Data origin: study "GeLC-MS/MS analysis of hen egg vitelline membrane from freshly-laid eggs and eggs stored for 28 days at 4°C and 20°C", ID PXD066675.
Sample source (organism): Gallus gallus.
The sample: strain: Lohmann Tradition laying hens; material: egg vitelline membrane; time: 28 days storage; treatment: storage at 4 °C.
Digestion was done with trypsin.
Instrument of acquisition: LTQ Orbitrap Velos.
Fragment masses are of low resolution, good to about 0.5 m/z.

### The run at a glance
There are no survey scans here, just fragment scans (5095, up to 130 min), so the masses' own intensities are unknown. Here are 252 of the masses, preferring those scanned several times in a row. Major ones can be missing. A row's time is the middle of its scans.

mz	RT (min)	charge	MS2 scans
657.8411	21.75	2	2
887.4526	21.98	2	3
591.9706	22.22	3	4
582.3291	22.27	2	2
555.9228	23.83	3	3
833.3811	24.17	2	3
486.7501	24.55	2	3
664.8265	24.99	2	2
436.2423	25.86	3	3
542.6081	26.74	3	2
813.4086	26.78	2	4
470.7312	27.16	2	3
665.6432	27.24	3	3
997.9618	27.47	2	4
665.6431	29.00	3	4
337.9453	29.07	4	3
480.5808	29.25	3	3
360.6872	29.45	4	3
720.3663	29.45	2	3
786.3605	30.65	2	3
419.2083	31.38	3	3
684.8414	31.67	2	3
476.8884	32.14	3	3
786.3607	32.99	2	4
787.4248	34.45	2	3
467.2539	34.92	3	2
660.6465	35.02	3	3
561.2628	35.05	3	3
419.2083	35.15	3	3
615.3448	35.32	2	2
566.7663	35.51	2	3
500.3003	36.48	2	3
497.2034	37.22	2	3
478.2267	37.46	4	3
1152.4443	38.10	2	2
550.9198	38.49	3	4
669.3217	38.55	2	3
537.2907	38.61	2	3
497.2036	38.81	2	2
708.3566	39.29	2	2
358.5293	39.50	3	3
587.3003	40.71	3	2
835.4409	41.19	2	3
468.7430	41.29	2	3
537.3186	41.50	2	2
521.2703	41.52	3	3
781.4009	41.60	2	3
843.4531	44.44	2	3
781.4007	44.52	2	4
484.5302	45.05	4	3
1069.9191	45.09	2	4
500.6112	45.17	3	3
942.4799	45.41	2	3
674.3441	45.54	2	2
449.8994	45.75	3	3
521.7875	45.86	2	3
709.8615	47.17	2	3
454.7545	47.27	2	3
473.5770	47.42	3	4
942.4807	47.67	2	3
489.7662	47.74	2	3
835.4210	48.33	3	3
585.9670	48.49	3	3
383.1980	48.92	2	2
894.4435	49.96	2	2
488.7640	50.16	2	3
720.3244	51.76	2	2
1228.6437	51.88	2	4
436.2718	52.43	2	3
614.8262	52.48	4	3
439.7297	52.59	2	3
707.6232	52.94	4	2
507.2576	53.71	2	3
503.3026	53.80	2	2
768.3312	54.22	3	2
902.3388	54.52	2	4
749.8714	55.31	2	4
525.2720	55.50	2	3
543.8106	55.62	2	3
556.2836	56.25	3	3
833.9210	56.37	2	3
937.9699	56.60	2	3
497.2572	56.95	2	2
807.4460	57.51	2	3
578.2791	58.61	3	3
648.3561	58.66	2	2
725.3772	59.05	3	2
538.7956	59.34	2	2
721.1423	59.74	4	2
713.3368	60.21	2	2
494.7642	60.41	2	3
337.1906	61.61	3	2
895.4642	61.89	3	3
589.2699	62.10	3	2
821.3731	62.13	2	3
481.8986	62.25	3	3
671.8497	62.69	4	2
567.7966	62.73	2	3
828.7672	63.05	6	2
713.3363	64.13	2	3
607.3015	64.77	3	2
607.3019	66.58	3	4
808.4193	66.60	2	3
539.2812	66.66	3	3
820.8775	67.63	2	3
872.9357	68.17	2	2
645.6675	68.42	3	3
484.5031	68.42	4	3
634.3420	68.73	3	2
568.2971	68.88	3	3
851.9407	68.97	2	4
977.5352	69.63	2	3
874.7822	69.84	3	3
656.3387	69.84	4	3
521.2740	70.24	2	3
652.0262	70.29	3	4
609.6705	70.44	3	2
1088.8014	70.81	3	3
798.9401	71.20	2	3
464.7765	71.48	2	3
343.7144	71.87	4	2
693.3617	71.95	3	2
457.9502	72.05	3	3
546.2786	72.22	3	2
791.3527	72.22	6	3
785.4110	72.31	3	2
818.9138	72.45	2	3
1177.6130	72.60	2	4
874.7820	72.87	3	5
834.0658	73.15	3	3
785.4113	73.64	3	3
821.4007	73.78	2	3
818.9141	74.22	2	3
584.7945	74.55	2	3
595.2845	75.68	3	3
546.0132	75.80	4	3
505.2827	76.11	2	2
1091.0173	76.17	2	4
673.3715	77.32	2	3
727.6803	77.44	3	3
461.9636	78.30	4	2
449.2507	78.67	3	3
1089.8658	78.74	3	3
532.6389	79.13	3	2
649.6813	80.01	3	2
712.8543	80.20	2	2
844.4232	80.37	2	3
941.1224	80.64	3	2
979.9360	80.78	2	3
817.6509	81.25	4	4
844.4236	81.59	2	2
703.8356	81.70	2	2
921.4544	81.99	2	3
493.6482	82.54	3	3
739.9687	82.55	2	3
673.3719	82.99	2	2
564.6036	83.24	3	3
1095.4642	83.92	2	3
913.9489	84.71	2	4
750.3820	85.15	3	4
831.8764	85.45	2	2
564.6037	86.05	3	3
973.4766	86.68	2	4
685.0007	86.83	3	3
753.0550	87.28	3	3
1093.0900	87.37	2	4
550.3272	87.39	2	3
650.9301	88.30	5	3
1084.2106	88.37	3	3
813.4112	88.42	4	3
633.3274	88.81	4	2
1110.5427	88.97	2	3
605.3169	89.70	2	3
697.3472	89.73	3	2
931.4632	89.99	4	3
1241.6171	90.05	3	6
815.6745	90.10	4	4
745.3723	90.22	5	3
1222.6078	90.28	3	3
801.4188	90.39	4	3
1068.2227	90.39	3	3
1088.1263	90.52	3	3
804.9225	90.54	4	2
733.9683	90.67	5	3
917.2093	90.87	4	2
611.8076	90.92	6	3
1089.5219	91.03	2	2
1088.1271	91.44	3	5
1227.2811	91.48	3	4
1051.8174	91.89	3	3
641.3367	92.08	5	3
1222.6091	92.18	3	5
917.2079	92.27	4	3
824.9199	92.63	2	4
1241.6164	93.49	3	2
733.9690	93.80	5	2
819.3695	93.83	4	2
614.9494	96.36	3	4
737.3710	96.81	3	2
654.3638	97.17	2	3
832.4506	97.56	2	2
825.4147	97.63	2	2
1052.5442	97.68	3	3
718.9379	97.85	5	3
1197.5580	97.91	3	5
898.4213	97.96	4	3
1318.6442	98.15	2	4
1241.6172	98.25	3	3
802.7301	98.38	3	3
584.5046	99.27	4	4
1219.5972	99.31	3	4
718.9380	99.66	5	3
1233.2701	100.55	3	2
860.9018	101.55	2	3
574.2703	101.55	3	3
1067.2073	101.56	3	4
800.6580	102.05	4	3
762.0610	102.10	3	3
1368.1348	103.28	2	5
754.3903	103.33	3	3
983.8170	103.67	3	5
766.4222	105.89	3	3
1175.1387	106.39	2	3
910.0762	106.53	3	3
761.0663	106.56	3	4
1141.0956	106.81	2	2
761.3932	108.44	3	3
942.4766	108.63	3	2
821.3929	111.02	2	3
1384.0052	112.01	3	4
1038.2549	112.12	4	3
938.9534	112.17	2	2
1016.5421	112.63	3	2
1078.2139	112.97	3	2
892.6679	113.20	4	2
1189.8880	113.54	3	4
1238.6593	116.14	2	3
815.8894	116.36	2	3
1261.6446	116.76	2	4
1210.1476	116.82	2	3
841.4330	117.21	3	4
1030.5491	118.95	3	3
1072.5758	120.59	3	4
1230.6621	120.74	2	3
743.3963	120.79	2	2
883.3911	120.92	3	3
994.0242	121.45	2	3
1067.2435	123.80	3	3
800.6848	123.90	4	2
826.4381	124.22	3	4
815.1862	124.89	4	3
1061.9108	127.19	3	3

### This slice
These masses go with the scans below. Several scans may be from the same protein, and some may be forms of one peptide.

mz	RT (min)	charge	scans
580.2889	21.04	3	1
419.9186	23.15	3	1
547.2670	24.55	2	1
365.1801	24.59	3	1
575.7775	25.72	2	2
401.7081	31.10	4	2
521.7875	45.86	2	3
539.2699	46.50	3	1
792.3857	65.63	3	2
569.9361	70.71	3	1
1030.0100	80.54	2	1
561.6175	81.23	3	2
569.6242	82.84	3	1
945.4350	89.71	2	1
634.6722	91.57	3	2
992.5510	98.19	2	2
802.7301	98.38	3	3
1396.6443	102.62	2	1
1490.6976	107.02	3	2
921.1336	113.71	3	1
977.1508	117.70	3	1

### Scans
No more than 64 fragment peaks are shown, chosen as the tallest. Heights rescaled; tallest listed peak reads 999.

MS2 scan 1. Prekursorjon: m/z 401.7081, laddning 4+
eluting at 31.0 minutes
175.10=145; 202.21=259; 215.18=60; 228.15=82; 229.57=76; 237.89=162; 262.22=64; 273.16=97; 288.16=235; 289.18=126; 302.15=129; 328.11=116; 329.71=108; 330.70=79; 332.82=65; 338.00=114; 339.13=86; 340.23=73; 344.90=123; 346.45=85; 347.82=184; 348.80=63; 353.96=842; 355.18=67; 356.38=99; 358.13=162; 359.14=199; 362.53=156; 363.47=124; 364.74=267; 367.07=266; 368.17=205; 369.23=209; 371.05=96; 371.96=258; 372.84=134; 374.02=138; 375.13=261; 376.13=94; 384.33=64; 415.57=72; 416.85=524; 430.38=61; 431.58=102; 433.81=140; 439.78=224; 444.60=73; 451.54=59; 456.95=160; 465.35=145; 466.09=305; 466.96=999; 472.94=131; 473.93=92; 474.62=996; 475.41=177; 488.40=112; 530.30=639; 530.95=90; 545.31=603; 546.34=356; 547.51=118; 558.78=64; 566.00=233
Plausible peptides:
#1 NRC[+57.0215]KGTDVQAWIR, near certain
Peaks accounted for: b9 3+ = 353.96, b9 2+ = 530.30, y4 = 545.31, b7 2+ = 416.85, b8 2+ = 466.09, y2 = 288.16, b10 2+ = 566.00, b6 2+ = 359.14, y1 = 175.10

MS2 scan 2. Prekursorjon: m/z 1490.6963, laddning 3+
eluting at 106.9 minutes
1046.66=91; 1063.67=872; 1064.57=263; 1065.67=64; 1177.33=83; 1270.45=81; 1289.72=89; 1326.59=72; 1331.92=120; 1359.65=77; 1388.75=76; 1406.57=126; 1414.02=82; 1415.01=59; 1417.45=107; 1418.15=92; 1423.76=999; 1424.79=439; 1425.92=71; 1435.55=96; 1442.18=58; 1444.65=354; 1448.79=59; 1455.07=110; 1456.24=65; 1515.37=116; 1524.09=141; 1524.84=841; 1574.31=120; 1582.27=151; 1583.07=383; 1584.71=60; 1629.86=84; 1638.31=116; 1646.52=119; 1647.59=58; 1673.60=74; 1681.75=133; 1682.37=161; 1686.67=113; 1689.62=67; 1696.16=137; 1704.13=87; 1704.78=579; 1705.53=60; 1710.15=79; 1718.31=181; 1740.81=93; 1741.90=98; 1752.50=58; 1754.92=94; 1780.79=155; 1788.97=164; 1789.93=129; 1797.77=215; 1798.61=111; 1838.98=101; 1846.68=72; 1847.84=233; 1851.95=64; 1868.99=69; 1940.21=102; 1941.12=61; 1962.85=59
Plausible peptides:
#1 GYSLGNWVC[+57.0215]AAKFESNFNTQATNRNTDGSTDYGILQINSR, very likely
Peaks accounted for: y13 = 1423.76, y9 = 1063.67, y13 M+1 = 1424.79, y26 2+ = 1444.65, y9 M+1 = 1064.57, y32 2+ = 1797.77, y28 2+ = 1582.27, b27 2+ = 1524.09, y30 2+ = 1681.75, y35 3+ = 1331.92, y29 2+ = 1646.52, b27-H2O 2+ = 1515.37, y38 3+ = 1417.45, y34 2+ = 1940.21, y9-NH3 = 1046.66, b31 2+ = 1704.13, y23 2+ = 1270.45

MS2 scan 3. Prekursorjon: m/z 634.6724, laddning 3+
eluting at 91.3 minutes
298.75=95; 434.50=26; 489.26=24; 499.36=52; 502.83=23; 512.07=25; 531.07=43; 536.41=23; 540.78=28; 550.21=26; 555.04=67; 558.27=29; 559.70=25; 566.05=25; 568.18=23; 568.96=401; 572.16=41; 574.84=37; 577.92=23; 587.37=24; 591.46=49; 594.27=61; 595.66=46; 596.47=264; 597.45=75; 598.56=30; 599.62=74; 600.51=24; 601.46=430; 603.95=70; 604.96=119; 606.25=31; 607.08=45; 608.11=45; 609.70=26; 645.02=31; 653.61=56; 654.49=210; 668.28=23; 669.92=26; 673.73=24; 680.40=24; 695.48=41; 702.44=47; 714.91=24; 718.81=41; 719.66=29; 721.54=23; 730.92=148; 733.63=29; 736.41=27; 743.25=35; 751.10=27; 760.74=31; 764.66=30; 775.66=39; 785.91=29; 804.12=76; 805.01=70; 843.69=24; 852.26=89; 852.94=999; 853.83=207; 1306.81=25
Plausible peptides:
#1 TPPFGGFREAFVPPVQR, near certain
Peaks accounted for: y15 2+ = 852.94, y16 3+ = 601.46, y15 3+ = 568.96, y5 = 596.47, y5 2+ = 298.75, y14 2+ = 804.12, y5 M+1 = 597.45, y4 = 499.36, y6 = 695.48, b14 2+ = 751.10, b12 = 1306.81

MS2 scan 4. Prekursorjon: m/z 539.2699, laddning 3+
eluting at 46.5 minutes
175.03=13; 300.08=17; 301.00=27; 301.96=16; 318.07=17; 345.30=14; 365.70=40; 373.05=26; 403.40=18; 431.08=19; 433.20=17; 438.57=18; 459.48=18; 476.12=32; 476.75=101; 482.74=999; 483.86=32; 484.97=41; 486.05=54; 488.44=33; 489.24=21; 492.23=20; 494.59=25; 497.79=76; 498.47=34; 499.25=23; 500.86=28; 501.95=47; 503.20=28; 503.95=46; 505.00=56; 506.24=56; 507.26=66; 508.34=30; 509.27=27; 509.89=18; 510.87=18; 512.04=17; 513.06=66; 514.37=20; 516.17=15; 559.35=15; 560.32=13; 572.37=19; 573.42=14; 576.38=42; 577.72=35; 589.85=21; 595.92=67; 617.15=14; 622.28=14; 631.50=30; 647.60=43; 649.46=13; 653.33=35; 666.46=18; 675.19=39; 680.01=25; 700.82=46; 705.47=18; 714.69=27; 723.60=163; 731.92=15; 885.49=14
Plausible peptides: no peptide assigned

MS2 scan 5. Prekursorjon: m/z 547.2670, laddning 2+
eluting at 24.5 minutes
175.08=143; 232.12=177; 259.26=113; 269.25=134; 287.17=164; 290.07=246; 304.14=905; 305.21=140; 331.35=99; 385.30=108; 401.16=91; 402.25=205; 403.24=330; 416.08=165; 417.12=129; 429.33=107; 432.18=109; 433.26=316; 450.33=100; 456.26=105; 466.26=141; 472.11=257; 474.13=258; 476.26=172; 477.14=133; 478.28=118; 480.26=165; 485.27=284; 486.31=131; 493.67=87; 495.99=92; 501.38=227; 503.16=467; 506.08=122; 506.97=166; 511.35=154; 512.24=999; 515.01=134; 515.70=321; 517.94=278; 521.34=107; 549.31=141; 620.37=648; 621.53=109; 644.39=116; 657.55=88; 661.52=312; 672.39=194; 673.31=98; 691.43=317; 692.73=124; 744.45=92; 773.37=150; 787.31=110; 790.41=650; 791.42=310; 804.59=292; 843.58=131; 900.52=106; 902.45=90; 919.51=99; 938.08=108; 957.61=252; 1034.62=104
Plausible peptides:
#1 RFEDLEER, very likely
Peaks accounted for: y2 or b2 = 304.14, y6 = 790.41, y3 or b3 = 433.26, y5 or b5 = 661.52, y6 M+1 = 791.42, b2-NH3 or y2-NH3 = 287.17, b6-NH3 or y6-NH3 = 773.37, y1 = 175.08, b5-NH3 = 644.39, y5 2+ or b5 2+ = 331.35, b7 = 919.51, b7-NH3 = 902.45

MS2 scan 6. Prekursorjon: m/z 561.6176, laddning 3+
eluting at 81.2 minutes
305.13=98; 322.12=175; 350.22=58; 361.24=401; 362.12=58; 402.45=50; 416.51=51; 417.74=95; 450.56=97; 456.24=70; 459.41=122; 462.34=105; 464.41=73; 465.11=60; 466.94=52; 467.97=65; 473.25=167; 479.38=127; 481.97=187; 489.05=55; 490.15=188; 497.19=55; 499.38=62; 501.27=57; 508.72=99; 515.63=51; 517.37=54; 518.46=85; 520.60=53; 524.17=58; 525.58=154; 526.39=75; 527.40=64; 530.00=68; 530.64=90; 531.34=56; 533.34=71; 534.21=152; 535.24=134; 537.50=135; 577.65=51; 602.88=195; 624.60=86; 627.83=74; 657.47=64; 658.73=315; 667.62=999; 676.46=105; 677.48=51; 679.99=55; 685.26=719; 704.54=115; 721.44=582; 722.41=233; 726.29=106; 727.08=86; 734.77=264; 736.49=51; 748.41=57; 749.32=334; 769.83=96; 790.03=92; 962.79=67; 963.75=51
Plausible peptides:
#1 WYEIEKLPSNFEK, near certain
Peaks accounted for: y11 2+ = 667.62, y6 or b5 = 721.44, y6 2+ = 361.24, y12 2+ = 749.32, y10 2+ = 602.88, y8 2+ or b7 2+ = 481.97, y4 = 537.50, b3 = 479.38, y7 2+ = 417.74, b8 2+ = 530.64, y5 = 624.60, b2 = 350.22

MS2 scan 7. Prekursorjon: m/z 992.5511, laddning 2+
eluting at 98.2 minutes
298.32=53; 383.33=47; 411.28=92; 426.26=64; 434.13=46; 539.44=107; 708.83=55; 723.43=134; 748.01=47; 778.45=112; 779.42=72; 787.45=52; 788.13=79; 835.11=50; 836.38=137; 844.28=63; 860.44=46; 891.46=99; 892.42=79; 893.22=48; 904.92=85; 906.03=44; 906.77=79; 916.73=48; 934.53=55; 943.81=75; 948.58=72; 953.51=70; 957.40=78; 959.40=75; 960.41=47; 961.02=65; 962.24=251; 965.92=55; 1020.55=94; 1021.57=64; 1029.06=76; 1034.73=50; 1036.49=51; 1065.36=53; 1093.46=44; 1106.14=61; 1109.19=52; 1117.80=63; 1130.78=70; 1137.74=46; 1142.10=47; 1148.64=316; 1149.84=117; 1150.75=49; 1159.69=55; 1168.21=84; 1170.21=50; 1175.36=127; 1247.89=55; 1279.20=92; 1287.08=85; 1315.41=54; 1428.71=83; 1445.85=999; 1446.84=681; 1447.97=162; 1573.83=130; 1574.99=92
Plausible peptides:
#1 LAIIQPTVQETNEISSLK, very likely
Peaks accounted for: y13 = 1445.85, y13 M+1 = 1446.84, y10 = 1148.64, b8 = 836.38, y13 2+ = 723.43, y14 = 1573.83, y14-H2O 2+ = 778.45, b5 = 539.44, y8 = 891.46, y9 = 1020.55, y14 M+1 = 1574.99, b4 = 411.28, y13-NH3 = 1428.71, y9 M+1 = 1021.57, b3 = 298.32, y14 2+ = 787.45, a4 = 383.33

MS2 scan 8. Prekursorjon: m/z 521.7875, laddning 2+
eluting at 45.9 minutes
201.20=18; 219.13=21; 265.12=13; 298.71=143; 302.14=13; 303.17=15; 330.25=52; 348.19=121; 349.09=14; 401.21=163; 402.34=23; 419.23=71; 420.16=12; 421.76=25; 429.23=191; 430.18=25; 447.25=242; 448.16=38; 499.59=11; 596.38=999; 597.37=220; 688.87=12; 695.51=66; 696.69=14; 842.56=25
Compared with scan 3, the neutral mass is about 859.43 Da lighter. Recurring here: that scan's y5, y5 2+ and y6. Moved by the same mass: that scan's b12 to 447.25 (b4 here).
Plausible peptides:
#1 EAFVPPVQR, near certain
Peaks accounted for: y5 = 596.38, b4 = 447.25, y5 M+1 = 597.37, b4-H2O = 429.23, y5 2+ = 298.71, b3 = 348.19, a4 = 419.23, y6 = 695.51, b3-H2O = 330.25, b4 M+1 = 448.16, y7 2+ = 421.76, b4-H2O M+1 = 430.18, y7 = 842.56, y3 = 402.34, y6 M+1 = 696.69

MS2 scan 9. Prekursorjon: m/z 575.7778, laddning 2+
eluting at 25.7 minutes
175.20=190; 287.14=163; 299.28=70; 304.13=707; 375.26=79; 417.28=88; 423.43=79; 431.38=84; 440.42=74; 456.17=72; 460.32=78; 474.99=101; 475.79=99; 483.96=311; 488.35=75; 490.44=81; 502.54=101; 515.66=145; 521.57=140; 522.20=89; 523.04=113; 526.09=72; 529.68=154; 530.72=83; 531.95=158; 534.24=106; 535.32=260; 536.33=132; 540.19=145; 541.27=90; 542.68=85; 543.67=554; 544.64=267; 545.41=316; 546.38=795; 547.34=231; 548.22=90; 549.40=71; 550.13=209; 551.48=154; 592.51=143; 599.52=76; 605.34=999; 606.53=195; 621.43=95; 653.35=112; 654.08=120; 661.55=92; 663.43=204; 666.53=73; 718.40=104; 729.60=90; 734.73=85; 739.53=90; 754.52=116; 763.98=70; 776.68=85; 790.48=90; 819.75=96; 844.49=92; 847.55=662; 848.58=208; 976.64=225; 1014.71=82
Relative to scan 5, the neutral mass is about 57.02 Da heavier. Shared peaks include that scan's y1 and y6. Moved by the same mass: scan 5's b7 to 976.64.
Plausible peptides:
#1 [+57.0215]-RFEDLEER, toss-up
Peaks accounted for: b4 = 605.34, y4 = 546.38, y2 = 304.13, b6 = 847.55, y4 M+1 = 547.34, b7 = 976.64, b6 M+1 = 848.58, b4 M+1 = 606.53, y1 = 175.20, b5 = 718.40, y6 = 790.48, b3 = 490.44, y7-H2O 2+ = 460.32

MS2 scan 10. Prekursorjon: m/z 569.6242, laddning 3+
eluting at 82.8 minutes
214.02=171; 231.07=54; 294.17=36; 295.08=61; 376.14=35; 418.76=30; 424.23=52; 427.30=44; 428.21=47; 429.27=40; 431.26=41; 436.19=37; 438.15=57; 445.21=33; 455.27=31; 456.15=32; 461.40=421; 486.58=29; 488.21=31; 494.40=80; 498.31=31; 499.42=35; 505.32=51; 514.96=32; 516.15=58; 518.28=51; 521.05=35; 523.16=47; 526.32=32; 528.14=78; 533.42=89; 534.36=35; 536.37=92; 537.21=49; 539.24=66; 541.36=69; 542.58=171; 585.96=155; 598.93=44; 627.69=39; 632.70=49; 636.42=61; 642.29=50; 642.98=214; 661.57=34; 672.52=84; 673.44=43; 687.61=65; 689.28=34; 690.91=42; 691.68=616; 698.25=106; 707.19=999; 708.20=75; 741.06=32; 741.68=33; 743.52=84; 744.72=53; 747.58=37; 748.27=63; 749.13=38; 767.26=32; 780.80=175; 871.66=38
Plausible peptides:
#1 FM[+15.9949]EIVAEQALQHFK, near certain
Peaks accounted for: y12 2+ = 707.19, y13 2+ or b13 2+ = 780.80, y10 2+ = 585.96, y9 2+ = 536.37, y5 = 672.52, y6 = 743.52, b2 = 295.08, b5 = 636.42, b3 = 424.23, y5 M+1 = 673.44, y3 = 431.26, y7 = 871.66, y2 = 294.17

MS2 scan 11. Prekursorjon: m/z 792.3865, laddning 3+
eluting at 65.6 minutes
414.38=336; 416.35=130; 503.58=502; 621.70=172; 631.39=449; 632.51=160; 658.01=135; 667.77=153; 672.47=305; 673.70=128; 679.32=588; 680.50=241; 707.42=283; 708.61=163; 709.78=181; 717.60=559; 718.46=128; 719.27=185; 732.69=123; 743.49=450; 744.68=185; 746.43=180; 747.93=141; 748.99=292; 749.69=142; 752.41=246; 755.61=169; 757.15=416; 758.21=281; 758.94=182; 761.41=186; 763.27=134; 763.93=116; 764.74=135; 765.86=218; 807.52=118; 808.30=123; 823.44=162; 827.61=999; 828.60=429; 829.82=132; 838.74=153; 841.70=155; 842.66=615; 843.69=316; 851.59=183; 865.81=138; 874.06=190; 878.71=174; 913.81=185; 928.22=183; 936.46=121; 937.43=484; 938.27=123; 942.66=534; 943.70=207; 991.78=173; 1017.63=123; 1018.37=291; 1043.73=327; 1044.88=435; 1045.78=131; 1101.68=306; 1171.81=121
Plausible peptides:
#1 C[+57.0215]REILAVDC[+57.0215]SQTDPVQSQLR, near certain
Peaks accounted for: y7 = 827.61, b7 = 842.66, b12 2+ = 717.60, y8 = 942.66, y4 = 503.58, b16 2+ = 937.43, b6 = 743.49, y5 = 631.39, b18 2+ = 1044.88, y7 M+1 = 828.60, y7 2+ = 414.38, y9 = 1043.73, b7 M+1 = 843.69, b5 = 672.47, y8 M+1 = 943.70, b6 M+1 = 744.68, b16-H2O 2+ = 928.22, b14 2+ = 823.44, y5 M+1 = 632.51, y3 = 416.35, y10 = 1171.81

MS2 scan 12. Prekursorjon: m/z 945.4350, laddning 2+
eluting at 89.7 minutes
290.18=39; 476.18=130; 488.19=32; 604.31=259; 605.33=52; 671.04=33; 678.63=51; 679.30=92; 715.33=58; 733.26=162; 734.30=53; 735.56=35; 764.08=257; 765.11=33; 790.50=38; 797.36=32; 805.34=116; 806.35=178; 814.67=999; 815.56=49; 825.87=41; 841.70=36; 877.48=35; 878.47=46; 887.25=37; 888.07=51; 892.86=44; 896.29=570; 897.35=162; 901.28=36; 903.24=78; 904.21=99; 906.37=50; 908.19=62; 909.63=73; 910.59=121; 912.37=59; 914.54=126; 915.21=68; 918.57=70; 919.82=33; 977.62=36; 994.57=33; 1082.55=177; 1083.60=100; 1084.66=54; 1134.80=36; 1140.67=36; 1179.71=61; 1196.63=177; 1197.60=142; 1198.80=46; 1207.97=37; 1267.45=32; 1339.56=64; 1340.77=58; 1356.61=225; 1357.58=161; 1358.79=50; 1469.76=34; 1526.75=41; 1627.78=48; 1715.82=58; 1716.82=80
Plausible peptides:
#1 VYTGLC[+57.0215]NWYEKWDR, near certain
Peaks accounted for: y12 2+ = 814.67, y6 = 896.29, y4 = 604.31, y11 2+ = 764.08, y9 = 1356.61, y8 = 1196.63, y7 = 1082.55, y5 = 733.26, y6 M+1 = 897.35, y9 M+1 = 1357.58, y8 M+1 = 1197.60, y3 = 476.18, y12-H2O 2+ = 805.34, y7 M+1 = 1083.60, y9-NH3 = 1339.56, b13 = 1715.82, y5-H2O = 715.33, y5 M+1 = 734.30, y4 M+1 = 605.33, y12 = 1627.78, y6-H2O = 878.47, y11 = 1526.75, y2 = 290.18, b7-H2O = 790.50, y10 2+ = 735.56, y10 = 1469.76, b8 = 994.57

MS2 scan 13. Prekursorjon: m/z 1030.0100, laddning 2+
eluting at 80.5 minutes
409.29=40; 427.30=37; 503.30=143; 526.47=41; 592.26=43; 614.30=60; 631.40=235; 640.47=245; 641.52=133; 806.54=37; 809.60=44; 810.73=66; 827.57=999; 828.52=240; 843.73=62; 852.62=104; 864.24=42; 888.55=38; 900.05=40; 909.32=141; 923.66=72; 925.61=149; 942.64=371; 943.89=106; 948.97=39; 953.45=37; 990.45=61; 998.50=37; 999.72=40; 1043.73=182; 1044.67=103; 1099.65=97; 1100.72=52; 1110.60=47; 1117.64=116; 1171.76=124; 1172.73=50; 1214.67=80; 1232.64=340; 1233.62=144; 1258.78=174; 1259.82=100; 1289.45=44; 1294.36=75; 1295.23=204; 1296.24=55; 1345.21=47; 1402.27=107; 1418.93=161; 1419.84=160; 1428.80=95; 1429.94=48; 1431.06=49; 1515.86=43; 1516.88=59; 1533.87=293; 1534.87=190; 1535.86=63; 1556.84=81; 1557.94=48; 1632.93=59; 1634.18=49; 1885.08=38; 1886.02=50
Relative to scan 11, this peptide measures about 316.13 Da lighter. Shared peaks include scan 11's y4, y5, y7, y8, y9 and y10. Moved by the same mass: that scan's b6 to 427.30 (b4 here), b7 to 526.47 (b5 here).
Plausible peptides:
#1 EILAVDC[+57.0215]SQTDPVQSQLR, near certain
Peaks accounted for: y7 = 827.57, y8 = 942.64, b11 = 1232.64, y13 = 1533.87, y7 M+1 = 828.52, y5 = 631.40, y13 M+1 = 1534.87, y9 = 1043.73, y11 = 1258.78, y12 = 1418.93, y12 M+1 = 1419.84, y8-NH3 = 925.61, b11 M+1 = 1233.62, y4 = 503.30, y16 2+ = 909.32, b6 = 641.52, y10 = 1171.76, b10 = 1117.64, y15 2+ = 852.62, y9 M+1 = 1044.67, y11 M+1 = 1259.82, b10-H2O = 1099.65, b13 = 1428.80, b14 = 1556.84, b11-H2O = 1214.67, y13-NH3 = 1516.88, y14 = 1632.93, b17 M+1 = 1886.02, y10 M+1 = 1172.73, b13 M+1 = 1429.94, b14 M+1 = 1557.94, y7-H2O = 809.60, y13-H2O = 1515.86, b5 = 526.47, b9-NH3 = 999.72, b4-H2O = 409.29, y16-H2O 2+ = 900.05, b8 = 888.55, b17 = 1885.08, b9-H2O = 998.50, b4 = 427.30

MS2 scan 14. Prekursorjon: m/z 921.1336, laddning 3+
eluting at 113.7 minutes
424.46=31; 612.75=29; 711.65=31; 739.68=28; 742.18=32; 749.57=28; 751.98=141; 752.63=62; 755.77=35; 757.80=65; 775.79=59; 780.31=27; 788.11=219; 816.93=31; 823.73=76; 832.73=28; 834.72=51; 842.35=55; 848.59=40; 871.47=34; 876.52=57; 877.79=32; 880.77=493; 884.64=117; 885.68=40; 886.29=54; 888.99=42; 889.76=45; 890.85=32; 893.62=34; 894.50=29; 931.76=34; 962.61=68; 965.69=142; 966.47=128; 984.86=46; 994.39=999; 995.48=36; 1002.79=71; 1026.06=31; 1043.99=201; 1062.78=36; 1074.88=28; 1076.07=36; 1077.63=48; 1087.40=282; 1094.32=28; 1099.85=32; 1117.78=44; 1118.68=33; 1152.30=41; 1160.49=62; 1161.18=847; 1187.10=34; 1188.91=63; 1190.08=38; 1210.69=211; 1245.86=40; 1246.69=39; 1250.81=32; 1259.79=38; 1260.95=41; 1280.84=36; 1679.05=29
Plausible peptides:
#1 AGITVFSVGVAWAPLDDLKDM[+15.9949]ASEPR, very likely
Peaks accounted for: y18 2+ = 994.39, y15 2+ = 880.77, y20 2+ = 1087.40, y19 2+ = 1043.99, y17 2+ = 965.69, y13 2+ = 751.98, b11 = 1002.79, b12 = 1188.91, b8 = 775.79, y23 2+ = 1260.95, b24 2+ = 1245.86, b13 = 1259.79, b12 M+1 = 1190.08, y9 = 1062.78, b10 = 931.76, b5-H2O = 424.46, b9 = 832.73

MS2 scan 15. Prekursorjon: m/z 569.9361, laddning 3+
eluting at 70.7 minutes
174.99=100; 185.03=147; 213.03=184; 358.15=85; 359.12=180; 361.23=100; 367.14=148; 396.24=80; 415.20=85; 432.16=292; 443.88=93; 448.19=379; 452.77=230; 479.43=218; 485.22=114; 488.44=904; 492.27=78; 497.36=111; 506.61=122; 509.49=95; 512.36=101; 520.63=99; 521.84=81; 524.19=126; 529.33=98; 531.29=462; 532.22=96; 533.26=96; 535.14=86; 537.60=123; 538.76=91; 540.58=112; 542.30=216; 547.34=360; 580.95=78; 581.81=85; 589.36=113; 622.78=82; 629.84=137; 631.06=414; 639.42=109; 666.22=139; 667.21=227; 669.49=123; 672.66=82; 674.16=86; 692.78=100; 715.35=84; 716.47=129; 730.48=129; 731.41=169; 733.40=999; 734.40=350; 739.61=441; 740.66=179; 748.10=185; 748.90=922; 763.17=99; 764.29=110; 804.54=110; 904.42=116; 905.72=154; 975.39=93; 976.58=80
Plausible peptides:
#1 IVSDGNGM[+15.9949]NAWVAW[+15.9949]R, likely
#2 IVSDGNGM[+15.9949]NAW[+15.9949]VAWR, long shot
Fragments explained for the first candidate: y5 = 733.40, b10 2+ = 488.44, b12 2+ = 631.06, y3 = 448.19, y4 = 547.34, y5 M+1 = 734.40, b9 2+ = 452.77, b2 = 213.03, y2-H2O = 359.12, b13 2+ = 666.22, b9 = 904.42, y6 = 804.54, y1 = 174.99, y4-H2O = 529.33, b10 = 975.39, b4 = 415.20, y5-H2O = 715.35, b11 2+ = 580.95

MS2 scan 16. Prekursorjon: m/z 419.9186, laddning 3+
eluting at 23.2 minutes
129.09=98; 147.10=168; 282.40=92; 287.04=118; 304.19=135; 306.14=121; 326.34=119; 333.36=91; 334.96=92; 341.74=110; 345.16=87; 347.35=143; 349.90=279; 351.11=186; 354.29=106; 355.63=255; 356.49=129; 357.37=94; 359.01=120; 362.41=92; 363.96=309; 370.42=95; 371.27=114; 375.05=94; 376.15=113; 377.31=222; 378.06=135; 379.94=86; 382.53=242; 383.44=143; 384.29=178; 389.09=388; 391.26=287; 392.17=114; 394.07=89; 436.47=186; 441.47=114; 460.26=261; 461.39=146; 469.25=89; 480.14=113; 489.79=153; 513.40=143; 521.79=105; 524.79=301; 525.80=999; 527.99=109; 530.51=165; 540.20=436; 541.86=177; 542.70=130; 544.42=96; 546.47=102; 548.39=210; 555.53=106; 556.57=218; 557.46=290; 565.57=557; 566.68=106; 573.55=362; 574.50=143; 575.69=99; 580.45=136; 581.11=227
Plausible peptides:
#1 KEEAVKLALEK, near certain
Peaks accounted for: y10 2+ = 565.57, y3 = 389.09, y5 = 573.55, y4 = 460.26, y8 2+ = 436.47, y1 = 147.10, y5 M+1 = 574.50

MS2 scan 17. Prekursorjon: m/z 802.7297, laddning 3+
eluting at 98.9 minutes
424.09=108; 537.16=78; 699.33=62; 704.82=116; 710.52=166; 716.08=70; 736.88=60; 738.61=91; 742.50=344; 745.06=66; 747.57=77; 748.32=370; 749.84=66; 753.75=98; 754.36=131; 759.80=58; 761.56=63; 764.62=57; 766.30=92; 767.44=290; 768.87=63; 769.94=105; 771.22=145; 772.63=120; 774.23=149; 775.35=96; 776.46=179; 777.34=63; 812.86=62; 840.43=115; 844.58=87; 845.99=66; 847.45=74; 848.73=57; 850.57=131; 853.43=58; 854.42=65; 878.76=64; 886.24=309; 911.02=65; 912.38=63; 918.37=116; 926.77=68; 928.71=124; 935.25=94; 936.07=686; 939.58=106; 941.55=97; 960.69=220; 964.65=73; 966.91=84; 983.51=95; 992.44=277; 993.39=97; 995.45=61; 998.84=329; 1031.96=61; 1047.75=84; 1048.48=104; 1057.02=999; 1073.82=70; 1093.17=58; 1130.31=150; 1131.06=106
Compared with scan 10, the neutral mass is about 699.32 Da heavier. The peaks in common include scan 10's b3. Moved by the same mass, divided by the ion's charge: scan 10's y9 2+ to 886.24 (y15 2+ here), y12 2+ to 1057.02 (y18 2+ here).
Plausible peptides:
#1 FM[+15.9949]EIVAEQALQHFKQNNTIE, near certain
Peaks accounted for: y18 2+ = 1057.02, y15 2+ = 886.24, y17 2+ = 992.44, y14 2+ = 850.57, y18 3+ = 704.82, b3 = 424.09, y19 3+ or b19 3+ = 753.75, b4 = 537.16

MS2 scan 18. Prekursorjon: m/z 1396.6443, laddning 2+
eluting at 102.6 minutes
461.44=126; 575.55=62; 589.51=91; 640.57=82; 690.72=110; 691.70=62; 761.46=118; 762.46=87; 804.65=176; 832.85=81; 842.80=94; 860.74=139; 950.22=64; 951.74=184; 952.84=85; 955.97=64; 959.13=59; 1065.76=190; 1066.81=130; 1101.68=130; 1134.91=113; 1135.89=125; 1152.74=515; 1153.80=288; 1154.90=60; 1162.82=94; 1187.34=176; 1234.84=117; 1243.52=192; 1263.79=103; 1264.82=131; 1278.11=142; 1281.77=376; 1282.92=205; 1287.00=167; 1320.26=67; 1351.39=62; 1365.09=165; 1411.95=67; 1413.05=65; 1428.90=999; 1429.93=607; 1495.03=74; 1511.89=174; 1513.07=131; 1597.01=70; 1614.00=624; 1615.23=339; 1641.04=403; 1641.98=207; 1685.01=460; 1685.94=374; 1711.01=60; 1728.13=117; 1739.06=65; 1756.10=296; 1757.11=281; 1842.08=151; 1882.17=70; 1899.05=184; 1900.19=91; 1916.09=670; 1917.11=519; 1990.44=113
Plausible peptides:
#1 GYSLGNWVC[+57.0215]AAK[+57.0215]FESNFNTQATNR, very likely
Peaks accounted for: y12 = 1428.90, y16 = 1916.09, y13 = 1614.00, y12 M+1 = 1429.93, y16 M+1 = 1917.11, y10 = 1152.74, y14 = 1685.01, b14 = 1641.04, y11 = 1281.77, y14 M+1 = 1685.94, y15 = 1756.10, y10 M+1 = 1153.80, y15 M+1 = 1757.11, b14 M+1 = 1641.98, y11 M+1 = 1282.92, y21 2+ = 1243.52, y9 = 1065.76, y16-NH3 = 1899.05, y8 = 951.74, y7 = 804.65, b13 = 1511.89, y22 2+ = 1287.00, b16 = 1842.08, b8-NH3 = 860.74, b13 M+1 = 1513.07, y11-NH3 = 1264.82, y9 M+1 = 1066.81, y4 = 461.44, b7-NH3 = 761.46, b15 = 1728.13, y6 = 690.72, y11-H2O = 1263.79, b11-NH3 = 1162.82, y5 = 589.51, y16-NH3 M+1 = 1900.19, y8 M+1 = 952.84, b13-NH3 = 1495.03, y13-NH3 = 1597.01, y12-NH3 = 1411.95, y15-NH3 = 1739.06, y12-NH3 M+1 = 1413.05, b6-NH3 = 575.55, y6 M+1 = 691.70, b15-NH3 = 1711.01

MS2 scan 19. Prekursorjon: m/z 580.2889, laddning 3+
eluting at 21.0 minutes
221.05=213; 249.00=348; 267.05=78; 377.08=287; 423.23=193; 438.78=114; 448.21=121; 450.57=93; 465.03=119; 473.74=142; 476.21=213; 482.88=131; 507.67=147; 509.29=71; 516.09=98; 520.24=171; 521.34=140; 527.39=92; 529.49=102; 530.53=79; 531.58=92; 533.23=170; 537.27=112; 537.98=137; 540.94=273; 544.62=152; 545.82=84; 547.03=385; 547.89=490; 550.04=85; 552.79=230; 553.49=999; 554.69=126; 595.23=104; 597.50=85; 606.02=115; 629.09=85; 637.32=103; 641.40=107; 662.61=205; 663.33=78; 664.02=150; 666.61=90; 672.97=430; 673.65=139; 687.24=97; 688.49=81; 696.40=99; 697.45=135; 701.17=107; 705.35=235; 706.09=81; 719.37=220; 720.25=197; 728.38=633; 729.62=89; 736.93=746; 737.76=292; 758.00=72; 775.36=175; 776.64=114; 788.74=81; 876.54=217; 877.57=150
Plausible peptides:
#1 EHQAM[+15.9949]LHTLEETKR, near certain
Peaks accounted for: y12 2+ = 736.93, y11 2+ = 672.97, b2-H2O = 249.00, y7 = 876.54, y6 = 775.36, y4 = 533.23, y7 M+1 = 877.57, b8 2+ = 482.88, b4-H2O = 448.21, y7 2+ = 438.78, y10 2+ = 637.32, b2 = 267.05

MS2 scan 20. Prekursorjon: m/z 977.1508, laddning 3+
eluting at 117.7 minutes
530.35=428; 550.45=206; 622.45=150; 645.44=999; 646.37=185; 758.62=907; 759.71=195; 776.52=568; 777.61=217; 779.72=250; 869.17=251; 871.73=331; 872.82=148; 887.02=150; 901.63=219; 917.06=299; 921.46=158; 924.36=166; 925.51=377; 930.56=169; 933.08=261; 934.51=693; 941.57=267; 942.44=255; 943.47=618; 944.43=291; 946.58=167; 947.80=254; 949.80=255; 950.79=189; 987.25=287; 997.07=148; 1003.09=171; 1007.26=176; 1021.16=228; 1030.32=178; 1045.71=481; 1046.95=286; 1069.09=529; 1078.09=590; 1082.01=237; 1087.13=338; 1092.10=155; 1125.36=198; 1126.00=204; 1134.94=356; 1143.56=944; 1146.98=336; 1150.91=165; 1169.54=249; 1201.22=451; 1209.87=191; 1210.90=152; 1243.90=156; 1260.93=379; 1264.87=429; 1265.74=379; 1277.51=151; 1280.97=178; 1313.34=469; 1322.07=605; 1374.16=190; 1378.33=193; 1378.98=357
Plausible peptides:
#1 RYDDLLSAFQAEM[+15.9949]LNTSSLLDQLNR, near certain
Peaks accounted for: y5 = 645.44, b20 2+ = 1143.56, y6 = 758.62, b8 = 934.51, b6 = 776.52, y9 = 1045.71, b22 2+ = 1264.87, y4 = 530.35, y11 = 1260.93, y10 = 1146.98, y7 = 871.73, y8-NH3 = 941.57, b18-H2O 2+ = 1021.16, b6 M+1 = 777.61, b4 = 550.45, y6 M+1 = 759.71, b24 2+ or y24-H2O 2+ = 1378.33, b10 = 1209.87, y5 M+1 = 646.37, b18 2+ = 1030.32, b10 M+1 = 1210.90, y7 M+1 = 872.82

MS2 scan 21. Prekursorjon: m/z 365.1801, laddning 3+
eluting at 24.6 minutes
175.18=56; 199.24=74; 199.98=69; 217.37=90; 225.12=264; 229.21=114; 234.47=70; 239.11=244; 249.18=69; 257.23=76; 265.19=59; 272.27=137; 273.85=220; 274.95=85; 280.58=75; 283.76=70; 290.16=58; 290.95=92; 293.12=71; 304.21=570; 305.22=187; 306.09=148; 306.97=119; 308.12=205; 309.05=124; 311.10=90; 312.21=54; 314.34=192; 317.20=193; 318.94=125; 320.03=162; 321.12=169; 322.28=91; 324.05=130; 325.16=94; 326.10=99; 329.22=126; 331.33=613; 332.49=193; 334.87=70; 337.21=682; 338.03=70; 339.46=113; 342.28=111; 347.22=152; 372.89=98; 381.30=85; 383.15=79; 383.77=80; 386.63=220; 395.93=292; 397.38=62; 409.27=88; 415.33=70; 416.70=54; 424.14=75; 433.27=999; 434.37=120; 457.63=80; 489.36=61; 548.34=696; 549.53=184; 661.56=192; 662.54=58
Plausible peptides:
#1 RFEDLEER, very likely
Peaks accounted for: y3 or b3 = 433.27, b4 = 548.34, y5 2+ or b5 2+ = 331.33, y2 or b2 = 304.21, y6 2+ or b6 2+ = 395.93, y4 2+ = 273.85, b4 M+1 = 549.53, b3 2+ or y3 2+ = 217.37, y1 = 175.18

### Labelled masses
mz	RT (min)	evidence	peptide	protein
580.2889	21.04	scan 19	EHQAM[+15.9949]LHTLEETKR	CLU
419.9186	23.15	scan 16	KEEAVKLALEK	CLU
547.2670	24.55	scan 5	RFEDLEER	CLU
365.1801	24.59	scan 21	RFEDLEER	CLU
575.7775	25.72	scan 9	[+57.0215]-RFEDLEER (uncertain)	CLU, if the peptide is right
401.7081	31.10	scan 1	NRC[+57.0215]KGTDVQAWIR	LYZ
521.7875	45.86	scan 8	EAFVPPVQR	CLU
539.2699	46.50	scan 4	unassigned	-
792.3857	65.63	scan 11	C[+57.0215]REILAVDC[+57.0215]SQTDPVQSQLR	CLU
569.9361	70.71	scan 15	IVSDGNGM[+15.9949]NAWVAW[+15.9949]R (uncertain)	LYZ, if the peptide is right
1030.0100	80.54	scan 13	EILAVDC[+57.0215]SQTDPVQSQLR	CLU
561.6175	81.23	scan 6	WYEIEKLPSNFEK	APOD
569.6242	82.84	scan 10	FM[+15.9949]EIVAEQALQHFK	CLU
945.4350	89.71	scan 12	VYTGLC[+57.0215]NWYEKWDR	TIMP3
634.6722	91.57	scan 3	TPPFGGFREAFVPPVQR	CLU
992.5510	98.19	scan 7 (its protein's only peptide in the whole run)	LAIIQPTVQETNEISSLK	ANGPTL3 (rests on one peptide)
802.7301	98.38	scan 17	FM[+15.9949]EIVAEQALQHFKQNNTIE	CLU
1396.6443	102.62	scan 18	GYSLGNWVC[+57.0215]AAK[+57.0215]FESNFNTQATNR	LYZ
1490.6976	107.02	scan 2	GYSLGNWVC[+57.0215]AAKFESNFNTQATNRNTDGSTDYGILQINSR	LYZ
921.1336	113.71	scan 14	AGITVFSVGVAWAPLDDLKDM[+15.9949]ASEPR	COCH
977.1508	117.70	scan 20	RYDDLLSAFQAEM[+15.9949]LNTSSLLDQLNR	CLU

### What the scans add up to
- Scans 1, 2 and 18: 3 peptides of Lysozyme C (LYZ, P00698). These scans cover residues 40-79 and 131-143 of its 147 residues. Scan 15 may belong here too.
- Scans 3, 5, 8, 10, 11, 13, 16, 17, 19, 20 and 21: 10 peptides of Clusterin (CLU, A0A8V0Y0J2). These scans cover residues 117-130, 132-142, 223-230, 258-274, 358-377, 393-417 and 484-503 of its 503 residues. Scan 9 may belong here too.